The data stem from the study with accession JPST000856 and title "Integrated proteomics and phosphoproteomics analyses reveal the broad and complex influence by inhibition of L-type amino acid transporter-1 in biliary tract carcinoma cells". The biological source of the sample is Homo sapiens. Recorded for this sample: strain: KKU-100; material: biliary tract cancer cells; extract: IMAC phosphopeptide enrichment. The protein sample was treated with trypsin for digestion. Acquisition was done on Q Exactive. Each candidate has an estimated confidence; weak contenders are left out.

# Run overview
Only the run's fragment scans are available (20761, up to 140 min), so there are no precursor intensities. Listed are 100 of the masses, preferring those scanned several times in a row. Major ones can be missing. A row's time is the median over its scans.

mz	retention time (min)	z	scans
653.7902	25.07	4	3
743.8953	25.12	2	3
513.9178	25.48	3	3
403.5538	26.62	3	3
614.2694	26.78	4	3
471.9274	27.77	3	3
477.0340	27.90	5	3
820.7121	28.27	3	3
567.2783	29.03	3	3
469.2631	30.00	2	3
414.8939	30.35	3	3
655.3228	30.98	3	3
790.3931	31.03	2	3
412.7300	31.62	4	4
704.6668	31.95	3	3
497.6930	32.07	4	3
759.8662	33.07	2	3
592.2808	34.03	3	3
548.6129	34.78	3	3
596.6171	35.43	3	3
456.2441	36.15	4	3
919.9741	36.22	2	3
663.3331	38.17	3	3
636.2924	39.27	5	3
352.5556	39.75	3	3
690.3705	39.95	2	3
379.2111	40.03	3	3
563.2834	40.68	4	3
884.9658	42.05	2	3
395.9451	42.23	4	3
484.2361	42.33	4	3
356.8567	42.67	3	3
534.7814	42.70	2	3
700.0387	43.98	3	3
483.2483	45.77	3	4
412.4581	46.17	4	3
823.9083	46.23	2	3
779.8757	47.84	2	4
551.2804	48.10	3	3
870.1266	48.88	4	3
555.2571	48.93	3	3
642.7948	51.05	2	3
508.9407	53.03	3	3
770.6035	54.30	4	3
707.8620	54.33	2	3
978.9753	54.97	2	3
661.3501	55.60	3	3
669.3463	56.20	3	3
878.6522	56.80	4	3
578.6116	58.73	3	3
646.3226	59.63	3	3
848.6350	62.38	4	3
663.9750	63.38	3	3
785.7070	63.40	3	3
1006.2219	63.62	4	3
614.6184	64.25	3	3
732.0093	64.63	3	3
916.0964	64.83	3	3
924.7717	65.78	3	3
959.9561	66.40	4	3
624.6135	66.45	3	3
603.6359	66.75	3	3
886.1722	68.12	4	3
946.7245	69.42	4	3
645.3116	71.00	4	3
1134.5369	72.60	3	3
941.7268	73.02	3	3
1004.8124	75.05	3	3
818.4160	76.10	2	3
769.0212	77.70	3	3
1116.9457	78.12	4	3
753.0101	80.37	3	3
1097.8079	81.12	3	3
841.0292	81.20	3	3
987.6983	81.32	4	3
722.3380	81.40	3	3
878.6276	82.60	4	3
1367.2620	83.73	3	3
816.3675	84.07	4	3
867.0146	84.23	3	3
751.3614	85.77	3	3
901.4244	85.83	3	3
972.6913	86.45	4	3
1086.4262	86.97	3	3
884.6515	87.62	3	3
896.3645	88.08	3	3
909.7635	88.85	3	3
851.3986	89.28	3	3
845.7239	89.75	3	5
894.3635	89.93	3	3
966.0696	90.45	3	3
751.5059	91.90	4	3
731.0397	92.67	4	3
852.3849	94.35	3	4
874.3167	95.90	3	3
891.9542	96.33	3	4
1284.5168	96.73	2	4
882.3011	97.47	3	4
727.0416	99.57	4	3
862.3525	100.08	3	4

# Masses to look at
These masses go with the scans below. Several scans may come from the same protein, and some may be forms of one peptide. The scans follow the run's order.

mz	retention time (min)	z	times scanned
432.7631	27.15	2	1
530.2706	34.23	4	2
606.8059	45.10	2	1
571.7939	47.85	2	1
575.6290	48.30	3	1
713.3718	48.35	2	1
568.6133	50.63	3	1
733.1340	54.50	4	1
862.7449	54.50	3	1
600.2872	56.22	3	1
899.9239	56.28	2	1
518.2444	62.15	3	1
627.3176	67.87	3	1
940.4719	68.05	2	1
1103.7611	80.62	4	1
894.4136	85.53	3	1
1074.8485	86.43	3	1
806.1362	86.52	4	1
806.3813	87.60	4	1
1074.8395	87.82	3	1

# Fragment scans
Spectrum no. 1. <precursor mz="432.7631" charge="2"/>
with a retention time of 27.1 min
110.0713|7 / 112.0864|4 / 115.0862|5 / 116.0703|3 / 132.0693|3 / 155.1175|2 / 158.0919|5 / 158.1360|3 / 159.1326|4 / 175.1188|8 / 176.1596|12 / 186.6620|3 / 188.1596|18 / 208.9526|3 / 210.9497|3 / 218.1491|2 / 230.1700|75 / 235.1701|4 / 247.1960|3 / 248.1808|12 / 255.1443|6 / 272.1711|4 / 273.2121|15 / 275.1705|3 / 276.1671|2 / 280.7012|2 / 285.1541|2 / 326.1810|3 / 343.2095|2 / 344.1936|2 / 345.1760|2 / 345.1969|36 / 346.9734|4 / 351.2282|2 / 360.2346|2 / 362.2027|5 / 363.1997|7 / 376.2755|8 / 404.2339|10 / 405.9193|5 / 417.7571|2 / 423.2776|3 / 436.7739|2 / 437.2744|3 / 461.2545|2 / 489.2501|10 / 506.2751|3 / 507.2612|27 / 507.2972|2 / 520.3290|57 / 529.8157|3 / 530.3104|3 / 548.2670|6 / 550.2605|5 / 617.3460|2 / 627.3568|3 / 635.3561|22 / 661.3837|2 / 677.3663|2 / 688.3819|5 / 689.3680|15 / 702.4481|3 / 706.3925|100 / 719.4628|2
ID: unassigned

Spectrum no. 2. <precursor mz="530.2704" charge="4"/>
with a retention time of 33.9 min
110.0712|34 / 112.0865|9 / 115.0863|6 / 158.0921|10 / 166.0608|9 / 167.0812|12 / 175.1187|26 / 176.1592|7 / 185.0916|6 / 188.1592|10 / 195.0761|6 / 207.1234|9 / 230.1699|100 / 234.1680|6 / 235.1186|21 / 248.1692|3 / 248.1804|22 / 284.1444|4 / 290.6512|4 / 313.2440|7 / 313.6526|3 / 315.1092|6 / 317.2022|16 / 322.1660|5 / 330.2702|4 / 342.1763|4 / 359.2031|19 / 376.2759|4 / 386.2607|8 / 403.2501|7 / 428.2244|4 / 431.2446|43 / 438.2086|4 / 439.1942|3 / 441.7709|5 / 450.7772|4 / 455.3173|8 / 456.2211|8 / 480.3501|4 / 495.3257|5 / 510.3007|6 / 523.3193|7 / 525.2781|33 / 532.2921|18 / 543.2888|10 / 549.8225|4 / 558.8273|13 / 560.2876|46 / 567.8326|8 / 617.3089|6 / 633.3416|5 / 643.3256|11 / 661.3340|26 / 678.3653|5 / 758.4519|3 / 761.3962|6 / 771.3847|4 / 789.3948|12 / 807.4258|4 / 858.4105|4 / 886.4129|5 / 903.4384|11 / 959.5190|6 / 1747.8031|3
ID: (+229.16)-SNETQNPHK(+229.16)PS(+79.97)PSR selected as M+1
Estimated probability: 0.99
From: DNA-directed primase/polymerase protein (PRIMPOL, Q96LW4)
Peak assignments: {"110.0712": "Imm-H", "112.0865": "Imm-R-17", "158.0921": "y1-17", "167.0812": "PS-18 internal", "175.1187": "y1", "185.0916": "PS internal", "207.1234": "PH-28 internal", "230.1699": "cleaved tag", "235.1186": "PH internal", "317.2022": "b1", "342.1763": "y3-17", "359.2031": "y3", "403.2501": "a2", "428.2244": "y4-98", "431.2446": "b2", "441.7709": "y6-98(2+)", "455.3173": "K(+229.16)P internal", "495.3257": "HK(+229.16) internal", "510.3007": "y7-98(2+)", "525.2781": "y5-98", "532.2921": "a3", "558.8273": "y8-98(2+)", "560.2876": "b3", "633.3416": "a4", "643.3256": "b4-18", "661.3340": "b4", "761.3962": "a5", "771.3847": "b5-18", "789.3948": "b5", "886.4129": "b6-17", "903.4384": "b6"}

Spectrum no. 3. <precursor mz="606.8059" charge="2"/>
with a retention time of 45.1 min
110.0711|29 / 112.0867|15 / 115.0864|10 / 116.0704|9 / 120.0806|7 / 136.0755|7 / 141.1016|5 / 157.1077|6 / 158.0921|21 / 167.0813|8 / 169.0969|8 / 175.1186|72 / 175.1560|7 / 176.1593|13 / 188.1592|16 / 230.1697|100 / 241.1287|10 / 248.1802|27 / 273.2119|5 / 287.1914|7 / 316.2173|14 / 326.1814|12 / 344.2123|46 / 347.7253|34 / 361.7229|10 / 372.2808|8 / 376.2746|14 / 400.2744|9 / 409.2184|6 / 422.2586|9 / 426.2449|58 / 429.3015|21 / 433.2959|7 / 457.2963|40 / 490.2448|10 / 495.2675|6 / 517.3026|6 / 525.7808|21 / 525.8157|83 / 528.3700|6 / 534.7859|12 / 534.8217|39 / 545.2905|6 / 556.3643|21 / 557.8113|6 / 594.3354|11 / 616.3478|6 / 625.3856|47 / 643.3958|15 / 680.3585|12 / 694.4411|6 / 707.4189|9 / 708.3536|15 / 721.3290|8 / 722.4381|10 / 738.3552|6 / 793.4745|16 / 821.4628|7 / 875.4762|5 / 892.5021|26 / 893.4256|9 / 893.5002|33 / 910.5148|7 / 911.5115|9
ID: (+229.16)-NLVS(+79.97)PAM(+15.99)R
Estimated probability: 0.99
From: Nuclear receptor coactivator 6 (NCOA6, Q14686)
Peak assignments: {"112.0867": "Imm-R-17", "157.1077": "y1-18", "158.0921": "y1-17", "175.1186": "y1", "230.1697": "cleaved tag", "316.2173": "a1", "344.2123": "b1", "426.2449": "y4-64", "429.3015": "a2", "457.2963": "b2", "490.2448": "y4", "528.3700": "a3", "556.3643": "b3", "557.8113": "precursor-98(2+)", "625.3856": "b4-98", "722.4381": "b5-98", "793.4745": "b6-98"}

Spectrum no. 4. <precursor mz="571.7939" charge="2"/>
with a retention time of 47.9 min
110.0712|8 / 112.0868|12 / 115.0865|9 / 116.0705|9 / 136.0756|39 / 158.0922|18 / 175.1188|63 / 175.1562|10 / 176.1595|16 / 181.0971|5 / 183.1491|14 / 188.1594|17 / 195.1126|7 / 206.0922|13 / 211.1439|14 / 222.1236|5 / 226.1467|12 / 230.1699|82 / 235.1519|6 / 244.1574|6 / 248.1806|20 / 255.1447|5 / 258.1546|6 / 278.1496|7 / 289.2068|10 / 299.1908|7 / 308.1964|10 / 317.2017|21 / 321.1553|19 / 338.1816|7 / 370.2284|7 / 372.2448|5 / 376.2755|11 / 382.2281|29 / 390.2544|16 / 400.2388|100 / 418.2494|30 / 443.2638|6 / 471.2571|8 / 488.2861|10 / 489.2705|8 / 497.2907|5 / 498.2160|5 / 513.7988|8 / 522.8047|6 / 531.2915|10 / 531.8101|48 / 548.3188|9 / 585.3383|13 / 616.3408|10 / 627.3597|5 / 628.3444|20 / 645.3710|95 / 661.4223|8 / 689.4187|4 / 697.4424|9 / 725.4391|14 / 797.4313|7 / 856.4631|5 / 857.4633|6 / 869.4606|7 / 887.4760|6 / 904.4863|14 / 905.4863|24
ID: (+229.16)-ST(+79.97)PPLYR
Estimated probability: 0.95
From: Forkhead box protein C2 (FOXC2, Q99958)
Peak assignments: {"112.0868": "Imm-R-17", "136.0756": "Imm-Y", "158.0922": "y1-17", "175.1188": "y1", "183.1491": "PL-28 internal", "195.1126": "PP internal", "211.1439": "PL internal", "230.1699": "cleaved tag", "289.2068": "a1", "308.1964": "PPL internal", "317.2017": "b1", "321.1553": "y2-17", "338.1816": "y2", "400.2388": "b2-98", "471.2571": "PPLY internal", "497.2907": "b3-98", "498.2160": "b2", "522.8047": "precursor-98(2+)", "531.2915": "y4-17", "548.3188": "y4", "628.3444": "y5-17", "645.3710": "y5"}

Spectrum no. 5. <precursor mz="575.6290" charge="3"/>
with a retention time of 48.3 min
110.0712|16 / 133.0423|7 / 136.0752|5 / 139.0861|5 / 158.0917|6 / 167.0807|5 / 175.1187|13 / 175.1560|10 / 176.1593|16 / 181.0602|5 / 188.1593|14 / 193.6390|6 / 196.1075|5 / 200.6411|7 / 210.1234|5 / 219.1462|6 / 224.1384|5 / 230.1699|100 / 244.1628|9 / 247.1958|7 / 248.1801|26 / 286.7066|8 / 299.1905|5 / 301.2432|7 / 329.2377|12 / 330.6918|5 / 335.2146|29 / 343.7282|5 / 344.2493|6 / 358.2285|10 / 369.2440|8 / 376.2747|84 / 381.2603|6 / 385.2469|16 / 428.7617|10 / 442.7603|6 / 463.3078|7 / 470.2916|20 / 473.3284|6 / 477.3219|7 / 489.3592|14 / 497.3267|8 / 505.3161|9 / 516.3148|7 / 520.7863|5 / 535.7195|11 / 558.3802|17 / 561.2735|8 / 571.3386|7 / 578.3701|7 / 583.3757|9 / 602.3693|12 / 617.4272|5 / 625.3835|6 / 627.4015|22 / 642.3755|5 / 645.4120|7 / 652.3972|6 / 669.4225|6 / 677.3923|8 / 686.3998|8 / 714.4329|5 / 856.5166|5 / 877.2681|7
ID: (+229.16)-RTIS(+79.97)QSSS(+79.97)LK(+229.16)
Estimated probability: 0.75
Could also be: (+229.16)-RTIS(+79.97)QSS(+79.97)SLK(+229.16) (confidence 0.15)
From: AF4/FMR2 family member 4 (AFF4, Q9UHB7)
Peak assignments for the leading candidate: {"193.6390": "b1(2+)", "230.1699": "cleaved tag", "244.1628": "b2(2+)", "335.2146": "b4-98(2+)", "376.2747": "y1", "442.7603": "b6-98(2+)", "470.2916": "b2-17", "489.3592": "y2", "558.3802": "y3-98", "583.3757": "b3-17", "645.4120": "y4-98", "669.4225": "b4-98"}

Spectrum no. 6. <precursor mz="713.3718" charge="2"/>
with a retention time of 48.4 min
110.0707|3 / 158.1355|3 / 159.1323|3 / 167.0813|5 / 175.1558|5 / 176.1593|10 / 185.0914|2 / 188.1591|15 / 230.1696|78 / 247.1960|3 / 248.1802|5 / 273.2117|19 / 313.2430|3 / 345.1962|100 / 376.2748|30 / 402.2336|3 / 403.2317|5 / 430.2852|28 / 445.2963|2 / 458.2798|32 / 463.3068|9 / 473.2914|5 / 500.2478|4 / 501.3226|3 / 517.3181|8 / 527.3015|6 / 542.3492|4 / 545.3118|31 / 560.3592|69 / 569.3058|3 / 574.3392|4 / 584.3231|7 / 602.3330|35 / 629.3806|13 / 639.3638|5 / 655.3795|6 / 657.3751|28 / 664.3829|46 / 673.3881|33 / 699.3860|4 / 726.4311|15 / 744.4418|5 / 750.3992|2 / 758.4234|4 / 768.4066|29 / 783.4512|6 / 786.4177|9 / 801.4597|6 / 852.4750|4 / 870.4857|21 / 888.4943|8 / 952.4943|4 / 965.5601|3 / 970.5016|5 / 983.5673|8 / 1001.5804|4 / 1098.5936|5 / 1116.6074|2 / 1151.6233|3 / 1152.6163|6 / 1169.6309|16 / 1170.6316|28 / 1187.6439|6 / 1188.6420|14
ID: (+229.16)-DISGPS(+79.97)PSK(+229.16)
Estimated probability: 0.99
From: Methylthioribulose-1-phosphate dehydratase (APIP, Q96GX9)
Peak assignments: {"167.0813": "PS-18 internal", "185.0914": "PS internal", "230.1696": "cleaved tag", "345.1962": "b1", "376.2748": "y1", "430.2852": "a2", "445.2963": "y2-18", "458.2798": "b2", "463.3068": "y2", "517.3181": "a3", "527.3015": "b3-18", "542.3492": "y3-18", "545.3118": "b3", "560.3592": "y3", "574.3392": "a4", "584.3231": "b4-18", "602.3330": "b4", "629.3806": "y4-98", "664.3829": "precursor-98(2+)", "699.3860": "b5", "726.4311": "y5-98", "768.4066": "b6-98", "783.4512": "y6-98", "870.4857": "y7-98", "952.4943": "b8-98", "983.5673": "y8-98"}

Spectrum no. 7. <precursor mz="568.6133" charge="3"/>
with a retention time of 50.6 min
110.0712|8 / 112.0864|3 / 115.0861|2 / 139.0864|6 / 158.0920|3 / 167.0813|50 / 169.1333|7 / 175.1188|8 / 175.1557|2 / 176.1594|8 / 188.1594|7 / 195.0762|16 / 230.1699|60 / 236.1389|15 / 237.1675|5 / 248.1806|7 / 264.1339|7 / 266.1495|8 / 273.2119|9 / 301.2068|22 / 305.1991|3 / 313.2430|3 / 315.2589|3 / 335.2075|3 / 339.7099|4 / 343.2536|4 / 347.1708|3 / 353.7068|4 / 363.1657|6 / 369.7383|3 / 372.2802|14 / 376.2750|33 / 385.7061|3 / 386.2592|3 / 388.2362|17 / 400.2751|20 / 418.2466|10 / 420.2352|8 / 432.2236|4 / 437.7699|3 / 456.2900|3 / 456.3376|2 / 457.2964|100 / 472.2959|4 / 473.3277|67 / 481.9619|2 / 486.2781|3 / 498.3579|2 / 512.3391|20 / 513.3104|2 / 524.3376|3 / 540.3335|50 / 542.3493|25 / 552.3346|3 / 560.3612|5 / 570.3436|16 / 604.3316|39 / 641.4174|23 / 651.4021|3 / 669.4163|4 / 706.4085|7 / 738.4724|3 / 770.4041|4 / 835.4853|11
ID: (+229.16)-AVGM(+15.99)PS(+79.97)PVS(+79.97)PK(+229.16)
Estimated probability: 0.99
From: AF4/FMR2 family member 4 (AFF4, Q9UHB7)
Peak assignments: {"230.1699": "cleaved tag", "237.1675": "y2(2+)", "273.2119": "a1", "301.2068": "b1", "369.7383": "y5-98(2+)", "372.2802": "a2", "376.2750": "y1", "400.2751": "b2", "457.2964": "b3", "473.3277": "y2", "540.3335": "b4-64", "542.3493": "y3-98", "604.3316": "b4", "641.4174": "y4-98", "738.4724": "y5-98", "770.4041": "b6-98"}

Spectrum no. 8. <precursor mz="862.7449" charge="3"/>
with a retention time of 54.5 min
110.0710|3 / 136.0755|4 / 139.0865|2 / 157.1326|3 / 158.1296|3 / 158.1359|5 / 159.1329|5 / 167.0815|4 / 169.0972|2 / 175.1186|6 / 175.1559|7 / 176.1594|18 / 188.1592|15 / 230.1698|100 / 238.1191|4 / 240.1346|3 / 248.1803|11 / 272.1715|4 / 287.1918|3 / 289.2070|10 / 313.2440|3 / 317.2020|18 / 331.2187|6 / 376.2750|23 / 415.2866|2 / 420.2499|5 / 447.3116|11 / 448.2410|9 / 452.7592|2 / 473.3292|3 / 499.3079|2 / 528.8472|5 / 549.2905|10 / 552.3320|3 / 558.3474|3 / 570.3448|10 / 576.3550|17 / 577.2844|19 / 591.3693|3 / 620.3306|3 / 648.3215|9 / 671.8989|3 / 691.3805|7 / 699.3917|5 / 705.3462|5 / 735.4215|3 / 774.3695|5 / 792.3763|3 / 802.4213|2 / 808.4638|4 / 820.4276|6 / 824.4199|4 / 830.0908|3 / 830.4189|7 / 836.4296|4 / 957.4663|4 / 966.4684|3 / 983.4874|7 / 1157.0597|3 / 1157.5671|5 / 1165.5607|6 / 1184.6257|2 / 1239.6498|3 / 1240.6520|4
ID: (+229.16)-SMEAGSS(+79.97)TEGK(+229.16)YEDEAK(+229.16)
Estimated probability: 0.50
Could also be: (+229.16)-SMEAGSST(+79.97)EGK(+229.16)YEDEAK(+229.16) (confidence 0.40); (+229.16)-SMEAGS(+79.97)STEGK(+229.16)YEDEAK(+229.16) (confidence 0.10)
From: Solute carrier family 23 member 2 (SLC23A2, Q9UGH3)
Peak assignments for the leading candidate: {"136.0755": "Imm-Y", "230.1698": "cleaved tag", "289.2070": "a1", "317.2020": "b1", "376.2750": "y1", "420.2499": "a2", "447.3116": "y2", "448.2410": "b2", "549.2905": "a3", "558.3474": "y3-18", "576.3550": "y3", "577.2844": "b3", "620.3306": "a4", "648.3215": "b4", "691.3805": "y4", "699.3917": "y8(2+)", "705.3462": "b5", "774.3695": "b6-18", "792.3763": "b6", "802.4213": "y5-18", "820.4276": "y5", "830.0908": "precursor-98(3+)", "830.4189": "precursor-98(3+) 13C", "966.4684": "y6-17", "983.4874": "y6"}

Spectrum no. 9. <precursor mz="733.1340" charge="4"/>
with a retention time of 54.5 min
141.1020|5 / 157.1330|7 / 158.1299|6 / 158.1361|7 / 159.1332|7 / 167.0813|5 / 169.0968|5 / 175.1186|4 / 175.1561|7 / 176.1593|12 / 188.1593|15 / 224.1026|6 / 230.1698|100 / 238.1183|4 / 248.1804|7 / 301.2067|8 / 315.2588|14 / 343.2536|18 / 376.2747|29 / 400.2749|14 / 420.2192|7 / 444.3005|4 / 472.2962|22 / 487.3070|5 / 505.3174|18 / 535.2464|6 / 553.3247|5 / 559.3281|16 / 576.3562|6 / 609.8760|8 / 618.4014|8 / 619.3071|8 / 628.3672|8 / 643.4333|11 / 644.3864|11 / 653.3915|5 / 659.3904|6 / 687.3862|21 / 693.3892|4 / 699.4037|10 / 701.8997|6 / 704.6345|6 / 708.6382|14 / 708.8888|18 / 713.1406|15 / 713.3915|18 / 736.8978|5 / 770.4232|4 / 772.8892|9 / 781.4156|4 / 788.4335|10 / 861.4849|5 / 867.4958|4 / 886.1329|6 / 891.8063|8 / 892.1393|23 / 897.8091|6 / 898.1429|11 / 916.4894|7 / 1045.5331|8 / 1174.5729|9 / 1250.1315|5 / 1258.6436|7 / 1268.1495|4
ID: (+229.16)-IESQTQEEVRDS(+79.97)K(+229.16)ENIEK(+229.16)
Estimated probability: 0.99
From: Secretogranin-2 (SCG2, P13521)
Peak assignments: {"230.1698": "cleaved tag", "315.2588": "a1", "343.2536": "b1", "376.2747": "y1", "444.3005": "a2", "472.2962": "b2", "487.3070": "y2-18", "505.3174": "y2", "559.3281": "b3", "609.8760": "y6(2+)", "618.4014": "y3", "644.3864": "y7-98(2+)", "659.3904": "a4", "687.3862": "b4", "701.8997": "y8-98(2+)", "708.6382": "precursor-98(4+)", "708.8888": "precursor-98(4+) 13C", "770.4232": "b5-18", "772.8892": "b11(2+)", "788.4335": "b5", "861.4849": "y5", "916.4894": "b6", "1045.5331": "b7", "1174.5729": "b8"}

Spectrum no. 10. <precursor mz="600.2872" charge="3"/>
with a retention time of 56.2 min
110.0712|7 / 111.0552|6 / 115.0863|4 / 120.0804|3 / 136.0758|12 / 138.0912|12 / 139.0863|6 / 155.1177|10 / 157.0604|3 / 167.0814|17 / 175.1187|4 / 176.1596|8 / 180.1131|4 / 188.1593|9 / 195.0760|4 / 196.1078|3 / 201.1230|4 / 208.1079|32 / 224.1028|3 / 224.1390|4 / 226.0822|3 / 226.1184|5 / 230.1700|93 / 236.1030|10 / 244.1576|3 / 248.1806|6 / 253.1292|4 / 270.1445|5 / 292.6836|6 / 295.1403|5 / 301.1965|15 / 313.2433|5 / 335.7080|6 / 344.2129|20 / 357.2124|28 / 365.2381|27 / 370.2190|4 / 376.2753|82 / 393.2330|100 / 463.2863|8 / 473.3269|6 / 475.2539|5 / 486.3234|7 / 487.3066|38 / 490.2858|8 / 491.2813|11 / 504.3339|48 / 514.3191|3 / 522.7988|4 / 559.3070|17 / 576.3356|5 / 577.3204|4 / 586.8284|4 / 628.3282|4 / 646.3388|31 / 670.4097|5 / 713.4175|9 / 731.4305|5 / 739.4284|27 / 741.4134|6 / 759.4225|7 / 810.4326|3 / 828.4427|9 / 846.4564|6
ID: (+229.16)-YPSS(+79.97)ISSS(+79.97)PQK(+229.16)
Estimated probability: 0.55
Could also be: (+229.16)-YPSSIS(+79.97)SS(+79.97)PQK(+229.16) (confidence 0.15); (+229.16)-YPS(+79.97)SISSS(+79.97)PQK(+229.16) (confidence 0.10); (+229.16)-YPSSISS(+79.97)S(+79.97)PQK(+229.16) (confidence 0.10)
From: Ubiquitin-associated protein 2-like (UBAP2L, Q14157)
Peak assignments for the leading candidate: {"136.0758": "Imm-Y", "201.1230": "IS internal", "226.1184": "PQ internal", "230.1700": "cleaved tag", "244.1576": "y2-17(2+)", "292.6836": "y3-17(2+)", "301.1965": "y3(2+)", "335.7080": "y4-98(2+)", "365.2381": "a1", "376.2753": "y1", "393.2330": "b1", "486.3234": "y2-18", "487.3066": "y2-17", "490.2858": "b2", "504.3339": "y2", "559.3070": "b3-18", "577.3204": "b3", "646.3388": "b4-98", "670.4097": "y4-98", "759.4225": "b5-98", "846.4564": "b6-98"}

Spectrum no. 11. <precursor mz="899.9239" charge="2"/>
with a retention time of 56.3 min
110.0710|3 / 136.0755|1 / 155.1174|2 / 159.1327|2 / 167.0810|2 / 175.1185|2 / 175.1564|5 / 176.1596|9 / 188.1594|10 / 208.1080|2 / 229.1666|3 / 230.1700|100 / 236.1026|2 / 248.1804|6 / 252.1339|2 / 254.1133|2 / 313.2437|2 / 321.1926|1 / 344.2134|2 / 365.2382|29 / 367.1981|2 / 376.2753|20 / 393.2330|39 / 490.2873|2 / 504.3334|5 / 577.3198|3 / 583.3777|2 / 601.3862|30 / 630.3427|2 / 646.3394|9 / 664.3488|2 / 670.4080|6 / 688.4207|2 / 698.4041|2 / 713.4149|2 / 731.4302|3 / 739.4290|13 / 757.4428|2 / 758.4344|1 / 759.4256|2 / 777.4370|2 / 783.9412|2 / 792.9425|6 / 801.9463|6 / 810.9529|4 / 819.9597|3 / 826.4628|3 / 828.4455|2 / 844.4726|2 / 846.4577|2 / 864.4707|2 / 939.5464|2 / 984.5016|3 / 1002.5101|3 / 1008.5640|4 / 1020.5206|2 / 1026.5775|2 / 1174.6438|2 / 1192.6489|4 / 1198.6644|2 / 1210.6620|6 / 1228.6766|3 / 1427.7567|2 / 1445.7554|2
ID: (+229.16)-YPSSIS(+79.97)S(+79.97)SPQK(+229.16)
Estimated probability: 0.35
Could also be: (+229.16)-YPSSIS(+79.97)SS(+79.97)PQK(+229.16) (confidence 0.30); (+229.16)-YPSSISS(+79.97)S(+79.97)PQK(+229.16) (confidence 0.15); (+229.16)-YPSS(+79.97)ISSS(+79.97)PQK(+229.16) (confidence 0.10)
From: Ubiquitin-associated protein 2-like (UBAP2L, Q14157)
Peak assignments for the leading candidate: {"136.0755": "Imm-Y", "230.1700": "cleaved tag", "365.2382": "a1", "376.2753": "y1", "393.2330": "b1", "490.2873": "b2", "504.3334": "y2", "577.3198": "b3", "583.3777": "y3-18", "601.3862": "y3", "646.3394": "b4-18", "664.3488": "b4", "670.4080": "y4-18", "688.4207": "y4", "757.4428": "y5-98", "759.4256": "b5-18", "777.4370": "b5", "846.4577": "b6-98"}

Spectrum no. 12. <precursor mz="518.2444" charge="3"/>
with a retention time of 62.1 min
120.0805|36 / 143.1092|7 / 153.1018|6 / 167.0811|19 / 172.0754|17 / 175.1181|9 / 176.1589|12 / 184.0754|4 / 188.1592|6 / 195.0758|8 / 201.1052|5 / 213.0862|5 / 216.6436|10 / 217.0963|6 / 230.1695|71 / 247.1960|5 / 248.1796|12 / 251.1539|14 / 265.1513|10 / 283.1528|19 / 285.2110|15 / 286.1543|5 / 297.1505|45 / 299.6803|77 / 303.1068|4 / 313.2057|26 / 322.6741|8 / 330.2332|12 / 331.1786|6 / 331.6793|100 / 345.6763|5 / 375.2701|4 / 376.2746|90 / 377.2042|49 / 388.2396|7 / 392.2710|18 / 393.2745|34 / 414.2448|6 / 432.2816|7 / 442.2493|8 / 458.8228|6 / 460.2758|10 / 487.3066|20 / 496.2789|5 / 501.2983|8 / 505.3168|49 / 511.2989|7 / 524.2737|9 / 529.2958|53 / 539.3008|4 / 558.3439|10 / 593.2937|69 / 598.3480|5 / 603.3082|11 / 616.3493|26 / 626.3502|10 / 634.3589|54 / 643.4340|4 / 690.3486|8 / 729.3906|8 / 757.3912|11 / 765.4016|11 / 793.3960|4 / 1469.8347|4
ID: (+229.16)-M(+15.99)FS(+79.97)PMEEK(+229.16)
Estimated probability: 0.99
From: AF4/FMR2 family member 4 (AFF4, Q9UHB7)
Peak assignments: {"120.0805": "Imm-F", "230.1695": "cleaved tag", "376.2746": "y1", "377.2042": "b1", "460.2758": "b2-64", "487.3066": "y2-18", "496.2789": "a2", "505.3168": "y2", "524.2737": "b2", "593.2937": "b3-98", "616.3493": "y3-18", "634.3589": "y3", "690.3486": "b4-98", "765.4016": "y4"}

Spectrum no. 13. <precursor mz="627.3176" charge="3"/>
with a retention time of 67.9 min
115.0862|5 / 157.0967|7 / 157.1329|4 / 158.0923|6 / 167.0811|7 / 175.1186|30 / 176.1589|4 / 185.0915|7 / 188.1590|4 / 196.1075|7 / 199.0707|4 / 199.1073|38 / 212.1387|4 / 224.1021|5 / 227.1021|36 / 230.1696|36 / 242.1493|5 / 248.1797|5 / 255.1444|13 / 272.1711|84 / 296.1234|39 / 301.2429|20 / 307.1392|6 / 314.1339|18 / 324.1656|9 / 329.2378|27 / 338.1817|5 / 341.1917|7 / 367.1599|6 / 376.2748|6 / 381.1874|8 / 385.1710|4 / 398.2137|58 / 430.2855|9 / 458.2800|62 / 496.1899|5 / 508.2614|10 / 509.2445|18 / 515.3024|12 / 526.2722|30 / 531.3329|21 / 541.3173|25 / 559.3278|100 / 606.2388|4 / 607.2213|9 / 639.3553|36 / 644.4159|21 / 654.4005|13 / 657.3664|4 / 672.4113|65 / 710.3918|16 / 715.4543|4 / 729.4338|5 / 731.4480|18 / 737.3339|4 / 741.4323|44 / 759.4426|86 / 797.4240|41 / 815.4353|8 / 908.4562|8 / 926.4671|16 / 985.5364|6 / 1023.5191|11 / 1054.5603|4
ID: (+229.16)-VETLSPESALQGS(+79.97)PR
Estimated probability: 0.99
From: Forkhead box protein C2 (FOXC2, Q99958)
Peak assignments: {"157.0967": "SP-28 internal", "158.0923": "y1-17", "167.0811": "SP-18 internal", "175.1186": "y1", "185.0915": "SP internal", "199.1073": "PE-28 internal", "227.1021": "PE internal", "230.1696": "cleaved tag", "242.1493": "LQ internal", "255.1444": "y2-17", "272.1711": "y2", "296.1234": "SPE-18 internal", "301.2429": "a1", "314.1339": "SPE internal", "329.2378": "b1", "341.1917": "y3-98", "385.1710": "PESA internal", "398.2137": "y4-98", "430.2855": "a2", "458.2800": "b2", "496.1899": "y4", "526.2722": "y5-98", "531.3329": "a3", "541.3173": "b3-18", "559.3278": "b3", "606.2388": "y5-18", "607.2213": "y5-17", "639.3553": "y6-98", "644.4159": "a4", "654.4005": "b4-18", "672.4113": "b4", "710.3918": "y7-98", "731.4480": "a5", "737.3339": "y6", "741.4323": "b5-18", "759.4426": "b5", "797.4240": "y8-98", "926.4671": "y9-98", "985.5364": "b7", "1023.5191": "y10-98", "1054.5603": "b8-18"}

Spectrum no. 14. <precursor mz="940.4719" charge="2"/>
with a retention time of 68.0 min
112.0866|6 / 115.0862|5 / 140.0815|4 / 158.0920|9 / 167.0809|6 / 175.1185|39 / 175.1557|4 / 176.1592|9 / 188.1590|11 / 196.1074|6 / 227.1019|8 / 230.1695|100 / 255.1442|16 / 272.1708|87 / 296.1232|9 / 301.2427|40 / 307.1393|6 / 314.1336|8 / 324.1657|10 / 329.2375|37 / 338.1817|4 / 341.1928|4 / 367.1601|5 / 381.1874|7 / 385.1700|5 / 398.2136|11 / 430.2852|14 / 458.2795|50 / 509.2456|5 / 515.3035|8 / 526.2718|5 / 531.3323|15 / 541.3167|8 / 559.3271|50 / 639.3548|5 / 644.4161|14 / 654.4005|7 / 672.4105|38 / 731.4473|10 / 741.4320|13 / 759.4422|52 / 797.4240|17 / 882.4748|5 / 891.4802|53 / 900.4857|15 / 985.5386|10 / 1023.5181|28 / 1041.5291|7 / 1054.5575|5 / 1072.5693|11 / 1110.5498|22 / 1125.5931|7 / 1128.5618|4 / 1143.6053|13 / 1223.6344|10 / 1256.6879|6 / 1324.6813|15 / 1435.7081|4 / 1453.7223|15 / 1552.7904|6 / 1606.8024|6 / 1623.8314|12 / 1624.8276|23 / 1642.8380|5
The same neutral mass as scan 13, at another charge and at about the same time. Shared peaks include scan 13's b1, b2, b3, b4, b5, b7, y1 and y2.
ID: (+229.16)-VETLSPESALQGS(+79.97)PR
Estimated probability: 0.99
From: Forkhead box protein C2 (FOXC2, Q99958)
Peak assignments: {"112.0866": "Imm-R-17", "158.0920": "y1-17", "175.1185": "y1", "227.1019": "PE internal", "230.1695": "cleaved tag", "255.1442": "y2-17", "272.1708": "y2", "296.1232": "SPE-18 internal", "301.2427": "a1", "314.1336": "SPE internal", "329.2375": "b1", "341.1928": "y3-98", "385.1700": "PESA internal", "398.2136": "y4-98", "430.2852": "a2", "458.2795": "b2", "526.2718": "y5-98", "531.3323": "a3", "541.3167": "b3-18", "559.3271": "b3", "639.3548": "y6-98", "644.4161": "a4", "654.4005": "b4-18", "672.4105": "b4", "731.4473": "a5", "741.4320": "b5-18", "759.4422": "b5", "797.4240": "y8-98", "891.4802": "precursor-98(2+)", "985.5386": "b7", "1023.5181": "y10-98", "1054.5575": "b8-18", "1072.5693": "b8", "1110.5498": "y11-98", "1125.5931": "b9-18", "1143.6053": "b9", "1223.6344": "y12-98", "1256.6879": "b10", "1324.6813": "y13-98", "1453.7223": "y14-98"}

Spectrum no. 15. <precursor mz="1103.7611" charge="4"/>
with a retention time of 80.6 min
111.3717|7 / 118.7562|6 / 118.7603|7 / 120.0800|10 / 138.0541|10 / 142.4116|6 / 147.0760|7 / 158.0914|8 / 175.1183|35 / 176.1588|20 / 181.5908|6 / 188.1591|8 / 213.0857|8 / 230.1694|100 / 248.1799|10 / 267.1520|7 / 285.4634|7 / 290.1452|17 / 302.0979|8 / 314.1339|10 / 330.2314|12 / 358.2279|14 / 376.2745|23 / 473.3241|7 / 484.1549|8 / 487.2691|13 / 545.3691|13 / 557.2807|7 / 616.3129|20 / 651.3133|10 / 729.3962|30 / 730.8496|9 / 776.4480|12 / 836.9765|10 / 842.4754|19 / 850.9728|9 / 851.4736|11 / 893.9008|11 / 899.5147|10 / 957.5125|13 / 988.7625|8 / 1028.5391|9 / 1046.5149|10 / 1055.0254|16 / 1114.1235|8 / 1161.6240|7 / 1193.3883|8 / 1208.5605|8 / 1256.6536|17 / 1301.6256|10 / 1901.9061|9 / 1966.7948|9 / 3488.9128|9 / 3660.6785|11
ID: (+229.16)-QEELLGELDSK(+229.16)PDT(+79.97)VIAN(+0.98)GEDT(+79.97)TSSEEEK(+229.16)EDR
Estimated probability: 0.20
Could also be: (+229.16)-QEELLGELDSK(+229.16)PDTVIANGEDTTS(+79.97)S(+79.97)EEEK(+229.16)EDR selected as M+1 (confidence 0.10); (+229.16)-QEELLGELDSK(+229.16)PDT(+79.97)VIANGEDTTSS(+79.97)EEEK(+229.16)EDR selected as M+1 (confidence 0.10); (+229.16)-QEELLGELDSK(+229.16)PDTVIANGEDT(+79.97)TSS(+79.97)EEEK(+229.16)EDR selected as M+1 (confidence 0.05)
From: Unconventional prefoldin RPB5 interactor 1 (URI1, O94763), if the peptide is right
Peak assignments for the leading candidate: {"158.0914": "y1-17", "175.1183": "y1", "230.1694": "cleaved tag", "290.1452": "y2", "302.0979": "N(+0.98)GE internal", "330.2314": "a1", "358.2279": "b1", "487.2691": "b2", "616.3129": "b3", "729.3962": "b4", "776.4480": "y4", "842.4754": "b5", "850.9728": "b11(2+)", "851.4736": "b11(2+) 13C", "1028.5391": "b7", "1256.6536": "b9"}

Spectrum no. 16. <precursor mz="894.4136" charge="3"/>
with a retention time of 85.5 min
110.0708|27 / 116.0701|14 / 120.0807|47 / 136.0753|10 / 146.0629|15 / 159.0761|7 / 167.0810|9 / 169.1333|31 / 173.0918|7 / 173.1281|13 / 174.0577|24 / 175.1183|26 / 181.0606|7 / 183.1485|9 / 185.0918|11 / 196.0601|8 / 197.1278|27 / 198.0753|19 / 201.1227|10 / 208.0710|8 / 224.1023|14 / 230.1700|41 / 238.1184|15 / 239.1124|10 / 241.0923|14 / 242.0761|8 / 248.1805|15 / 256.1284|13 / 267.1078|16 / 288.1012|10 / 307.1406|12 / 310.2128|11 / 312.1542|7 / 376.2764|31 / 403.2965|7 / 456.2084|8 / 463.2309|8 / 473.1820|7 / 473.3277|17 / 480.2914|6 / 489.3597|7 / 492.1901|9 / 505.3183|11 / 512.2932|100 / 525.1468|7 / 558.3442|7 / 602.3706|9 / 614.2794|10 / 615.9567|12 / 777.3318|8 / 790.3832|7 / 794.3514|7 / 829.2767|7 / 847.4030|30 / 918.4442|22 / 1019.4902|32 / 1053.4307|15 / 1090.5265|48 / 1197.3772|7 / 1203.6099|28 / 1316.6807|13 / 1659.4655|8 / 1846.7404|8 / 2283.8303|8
ID: (+42.01)-MNTS(+79.97)PGTVGSDPVILATAGYDHTVR
Estimated probability: 0.65
Could also be: (+42.01)-MNT(+79.97)SPGTVGSDPVILATAGYDHTVR (confidence 0.10); (+42.01)-MNTSPGTVGS(+79.97)DPVILATAGYDHTVR (confidence 0.10); (+42.01)-MNTSPGT(+79.97)VGSDPVILATAGYDHTVR (confidence 0.05)
From: Target of rapamycin complex subunit LST8 (MLST8, Q9BVC4)
Peak assignments for the leading candidate: {"110.0708": "Imm-H", "136.0753": "Imm-Y", "146.0629": "a1", "174.0577": "b1", "175.1183": "y1", "238.1184": "PGT-18 internal", "256.1284": "PGT internal", "288.1012": "b2", "310.2128": "PVI internal", "312.1542": "DPV internal", "512.2932": "y4", "790.3832": "y6", "847.4030": "y7", "918.4442": "y8", "1019.4902": "y9", "1090.5265": "y10", "1203.6099": "y11"}

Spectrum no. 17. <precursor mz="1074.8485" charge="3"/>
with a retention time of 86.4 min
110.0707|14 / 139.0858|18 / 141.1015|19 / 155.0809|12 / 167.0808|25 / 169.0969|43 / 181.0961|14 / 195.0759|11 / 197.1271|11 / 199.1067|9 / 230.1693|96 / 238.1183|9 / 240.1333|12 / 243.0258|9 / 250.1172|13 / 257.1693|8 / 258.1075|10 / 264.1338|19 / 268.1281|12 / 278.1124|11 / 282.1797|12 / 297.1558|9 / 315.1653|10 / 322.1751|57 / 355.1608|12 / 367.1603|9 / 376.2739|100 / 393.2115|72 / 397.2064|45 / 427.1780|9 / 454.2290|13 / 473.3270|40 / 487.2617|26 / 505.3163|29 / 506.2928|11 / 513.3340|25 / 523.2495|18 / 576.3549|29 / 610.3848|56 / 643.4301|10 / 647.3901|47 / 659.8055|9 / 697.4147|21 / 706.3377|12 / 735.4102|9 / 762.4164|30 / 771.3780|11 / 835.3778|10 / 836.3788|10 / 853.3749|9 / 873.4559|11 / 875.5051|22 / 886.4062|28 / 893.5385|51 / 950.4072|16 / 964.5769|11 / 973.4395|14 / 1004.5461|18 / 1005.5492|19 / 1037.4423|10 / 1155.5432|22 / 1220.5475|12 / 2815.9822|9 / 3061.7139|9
ID: (+229.16)-M(+15.99)TNNEDSLS(+79.97)PTSSTLSNLELDAAEK(+229.16) selected as M+1
Estimated probability: 0.55
Could also be: (+229.16)-M(+15.99)TNNEDSLSPTSSTLS(+79.97)NLELDAAEK(+229.16) selected as M+1 (confidence 0.10); (+229.16)-M(+15.99)TNNEDSLSPTSST(+79.97)LSNLELDAAEK(+229.16) selected as M+1 (confidence 0.05); (+229.16)-M(+15.99)TNNEDSLSPTS(+79.97)STLSNLELDAAEK(+229.16) selected as M+1 (confidence 0.05)
From: Myocardin-related transcription factor B (MRTFB, Q9ULH7), if the peptide is right
Peak assignments for the leading candidate: {"230.1693": "cleaved tag", "258.1075": "DAA internal", "297.1558": "LSN-18 internal", "315.1653": "LSN internal", "376.2739": "y1", "505.3163": "y2", "576.3549": "y3", "647.3901": "y4", "706.3377": "b4", "762.4164": "y5", "771.3780": "b5-64", "835.3778": "b5", "836.3788": "b5 13C", "875.5051": "y6", "886.4062": "b6-64", "950.4072": "b6", "973.4395": "b7-64", "1004.5461": "y7", "1005.5492": "y7 13C", "1037.4423": "b7"}

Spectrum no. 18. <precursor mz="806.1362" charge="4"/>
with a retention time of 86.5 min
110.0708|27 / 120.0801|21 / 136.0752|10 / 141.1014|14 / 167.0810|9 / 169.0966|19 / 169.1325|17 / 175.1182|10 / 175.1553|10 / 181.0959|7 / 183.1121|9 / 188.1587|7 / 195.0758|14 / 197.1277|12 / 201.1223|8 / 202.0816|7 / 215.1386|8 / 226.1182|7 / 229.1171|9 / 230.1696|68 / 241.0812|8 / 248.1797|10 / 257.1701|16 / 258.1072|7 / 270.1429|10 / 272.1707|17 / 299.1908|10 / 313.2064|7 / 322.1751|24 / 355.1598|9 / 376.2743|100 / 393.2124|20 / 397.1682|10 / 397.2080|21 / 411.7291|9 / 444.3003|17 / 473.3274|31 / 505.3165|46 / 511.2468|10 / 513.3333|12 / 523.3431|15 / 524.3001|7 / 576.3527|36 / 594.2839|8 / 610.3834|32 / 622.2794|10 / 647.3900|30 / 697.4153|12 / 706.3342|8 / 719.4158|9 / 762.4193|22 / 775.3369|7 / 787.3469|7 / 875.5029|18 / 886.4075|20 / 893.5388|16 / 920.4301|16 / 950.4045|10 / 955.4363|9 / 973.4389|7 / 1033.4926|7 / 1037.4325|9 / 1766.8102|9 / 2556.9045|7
ID: (+229.16)-M(+15.99)TNNEDSLS(+79.97)PTSSTLSNLELDAAEK(+229.16)
Estimated probability: 0.55
Could also be: (+229.16)-M(+15.99)TNNEDSLSPTSSTLS(+79.97)NLELDAAEK(+229.16) (confidence 0.05); (+229.16)-M(+15.99)TNNEDSLSPTS(+79.97)STLSNLELDAAEK(+229.16) (confidence 0.05); (+229.16)-M(+15.99)TNNEDSLSPTSS(+79.97)TLSNLELDAAEK(+229.16) (confidence 0.05)
From: Myocardin-related transcription factor B (MRTFB, Q9ULH7), if the peptide is right
Peak assignments for the leading candidate: {"230.1696": "cleaved tag", "258.1072": "DAA internal", "376.2743": "y1", "505.3165": "y2", "576.3527": "y3", "647.3900": "y4", "706.3342": "b4", "762.4193": "y5", "875.5029": "y6", "886.4075": "b6-64", "950.4045": "b6", "973.4389": "b7-64", "1037.4325": "b7"}

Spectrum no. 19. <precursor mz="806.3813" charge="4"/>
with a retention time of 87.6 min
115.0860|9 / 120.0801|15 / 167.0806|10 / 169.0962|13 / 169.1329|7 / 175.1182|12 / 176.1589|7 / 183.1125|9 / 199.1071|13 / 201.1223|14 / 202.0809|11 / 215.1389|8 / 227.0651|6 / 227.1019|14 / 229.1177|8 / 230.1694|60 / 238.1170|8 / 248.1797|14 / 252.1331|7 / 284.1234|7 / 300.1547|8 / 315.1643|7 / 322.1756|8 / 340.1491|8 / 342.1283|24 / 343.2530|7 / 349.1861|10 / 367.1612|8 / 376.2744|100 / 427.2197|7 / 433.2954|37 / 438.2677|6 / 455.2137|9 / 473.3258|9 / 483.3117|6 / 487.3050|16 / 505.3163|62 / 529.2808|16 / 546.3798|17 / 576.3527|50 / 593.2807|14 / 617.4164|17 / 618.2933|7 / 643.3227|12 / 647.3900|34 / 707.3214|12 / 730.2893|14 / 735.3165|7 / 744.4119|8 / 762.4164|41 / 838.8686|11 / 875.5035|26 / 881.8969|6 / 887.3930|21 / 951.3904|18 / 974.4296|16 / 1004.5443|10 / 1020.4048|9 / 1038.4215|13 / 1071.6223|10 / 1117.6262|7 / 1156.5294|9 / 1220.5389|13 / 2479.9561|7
ID: (+229.16)-M(+15.99)T(+79.97)N(+0.98)NEDSLSPTSSTLSNLELDAAEK(+229.16)
Estimated probability: 0.45
Could also be: (+229.16)-M(+15.99)T(+79.97)NN(+0.98)EDSLSPTSSTLSNLELDAAEK(+229.16) (confidence 0.35)
From: Myocardin-related transcription factor B (MRTFB, Q9ULH7), if the peptide is right
Peak assignments for the leading candidate: {"230.1694": "cleaved tag", "300.1547": "LDA internal", "315.1643": "LSN internal", "376.2744": "y1", "487.3050": "y2-18", "505.3163": "y2", "576.3527": "y3", "647.3900": "y4", "744.4119": "y5-18", "762.4164": "y5", "875.5035": "y6", "1004.5443": "y7", "1020.4048": "b7-98", "1117.6262": "y8"}

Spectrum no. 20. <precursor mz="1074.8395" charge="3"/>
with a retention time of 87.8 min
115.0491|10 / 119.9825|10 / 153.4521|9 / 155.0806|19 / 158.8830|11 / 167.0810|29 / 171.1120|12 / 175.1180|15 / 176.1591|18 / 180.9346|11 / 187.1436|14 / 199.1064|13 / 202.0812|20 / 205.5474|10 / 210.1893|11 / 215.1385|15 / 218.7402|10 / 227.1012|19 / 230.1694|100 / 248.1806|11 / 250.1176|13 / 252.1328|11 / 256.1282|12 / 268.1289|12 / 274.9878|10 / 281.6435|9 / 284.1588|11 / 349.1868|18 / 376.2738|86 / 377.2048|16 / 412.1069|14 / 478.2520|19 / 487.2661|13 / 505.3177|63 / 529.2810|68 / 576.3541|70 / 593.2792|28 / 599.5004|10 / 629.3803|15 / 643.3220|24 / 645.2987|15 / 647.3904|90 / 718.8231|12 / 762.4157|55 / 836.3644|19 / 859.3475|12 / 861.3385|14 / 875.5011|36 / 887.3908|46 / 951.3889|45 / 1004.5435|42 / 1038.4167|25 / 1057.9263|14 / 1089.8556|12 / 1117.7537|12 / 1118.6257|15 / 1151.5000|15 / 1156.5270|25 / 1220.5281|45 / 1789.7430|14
ID: (+229.16)-M(+15.99)TN(+0.98)NEDS(+79.97)LSPTSSTLSNLELDAAEK(+229.16)
Estimated probability: 0.85
From: Myocardin-related transcription factor B (MRTFB, Q9ULH7)
Peak assignments: {"171.1120": "PT-28 internal", "187.1436": "TL-28 internal", "199.1064": "PT internal", "202.0812": "SN internal", "215.1385": "TL internal", "230.1694": "cleaved tag", "376.2738": "y1", "377.2048": "b1", "478.2520": "b2", "505.3177": "y2", "529.2810": "b3-64", "576.3541": "y3", "593.2792": "b3", "629.3803": "y4-18", "643.3220": "b4-64", "647.3904": "y4", "762.4157": "y5", "836.3644": "b5", "875.5011": "y6", "887.3908": "b6-64", "951.3889": "b6", "1004.5435": "y7", "1220.5281": "b9-98"}

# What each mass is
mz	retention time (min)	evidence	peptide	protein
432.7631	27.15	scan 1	no label	-
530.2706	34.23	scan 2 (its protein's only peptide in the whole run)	(+229.16)-SNETQNPHK(+229.16)PS(+79.97)PSR selected as M+1	PRIMPOL (rests on one peptide)
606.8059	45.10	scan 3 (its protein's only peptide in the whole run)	(+229.16)-NLVS(+79.97)PAM(+15.99)R	NCOA6 (rests on one peptide)
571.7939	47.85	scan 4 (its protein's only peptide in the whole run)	(+229.16)-ST(+79.97)PPLYR	FOXC2 (rests on one peptide)
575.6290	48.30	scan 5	(+229.16)-RTIS(+79.97)QSSS(+79.97)LK(+229.16) (site uncertain)	AFF4
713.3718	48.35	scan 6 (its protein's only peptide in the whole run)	(+229.16)-DISGPS(+79.97)PSK(+229.16)	APIP (rests on one peptide)
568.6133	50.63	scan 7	(+229.16)-AVGM(+15.99)PS(+79.97)PVS(+79.97)PK(+229.16)	AFF4
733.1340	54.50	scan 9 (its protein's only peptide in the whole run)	(+229.16)-IESQTQEEVRDS(+79.97)K(+229.16)ENIEK(+229.16)	SCG2 (rests on one peptide)
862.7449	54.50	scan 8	(+229.16)-SMEAGSS(+79.97)TEGK(+229.16)YEDEAK(+229.16) (site uncertain)	SLC23A2
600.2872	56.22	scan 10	(+229.16)-YPSS(+79.97)ISSS(+79.97)PQK(+229.16) (site uncertain)	UBAP2L
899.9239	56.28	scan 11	(+229.16)-YPSSIS(+79.97)S(+79.97)SPQK(+229.16) (site uncertain)	UBAP2L
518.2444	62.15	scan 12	(+229.16)-M(+15.99)FS(+79.97)PMEEK(+229.16)	AFF4
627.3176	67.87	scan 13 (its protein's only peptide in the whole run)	(+229.16)-VETLSPESALQGS(+79.97)PR	FOXC2 (rests on one peptide)
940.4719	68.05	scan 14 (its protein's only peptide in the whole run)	(+229.16)-VETLSPESALQGS(+79.97)PR	FOXC2 (rests on one peptide)
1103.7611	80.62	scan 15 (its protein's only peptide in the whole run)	(+229.16)-QEELLGELDSK(+229.16)PDT(+79.97)VIAN(+0.98)GEDT(+79.97)TSSEEEK(+229.16)EDR (only a guess)	URI1, if the peptide is right (rests on one peptide)
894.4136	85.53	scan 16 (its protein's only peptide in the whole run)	(+42.01)-MNTS(+79.97)PGTVGSDPVILATAGYDHTVR (site uncertain)	MLST8 (rests on one peptide)
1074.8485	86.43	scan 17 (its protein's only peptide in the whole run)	(+229.16)-M(+15.99)TNNEDSLS(+79.97)PTSSTLSNLELDAAEK(+229.16) selected as M+1 (uncertain)	MRTFB, if the peptide is right (rests on one peptide)
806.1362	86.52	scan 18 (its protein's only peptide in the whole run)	(+229.16)-M(+15.99)TNNEDSLS(+79.97)PTSSTLSNLELDAAEK(+229.16) (uncertain)	MRTFB, if the peptide is right (rests on one peptide)
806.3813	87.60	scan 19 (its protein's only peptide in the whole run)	(+229.16)-M(+15.99)T(+79.97)N(+0.98)NEDSLSPTSSTLSNLELDAAEK(+229.16) (only a guess)	MRTFB, if the peptide is right (rests on one peptide)
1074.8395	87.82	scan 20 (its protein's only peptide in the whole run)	(+229.16)-M(+15.99)TN(+0.98)NEDS(+79.97)LSPTSSTLSNLELDAAEK(+229.16)	MRTFB (rests on one peptide)

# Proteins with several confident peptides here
- Scans 4, 13 and 14: 2 peptides of Forkhead box protein C2 (FOXC2, Q99958). These scans cover residues 228-242 and 483-489 of its 501 residues.
- Scans 5, 7 and 12: 3 peptides of AF4/FMR2 family member 4 (AFF4, Q9UHB7). These scans cover residues 692-699, 833-842 and 1050-1060 of its 1163 residues.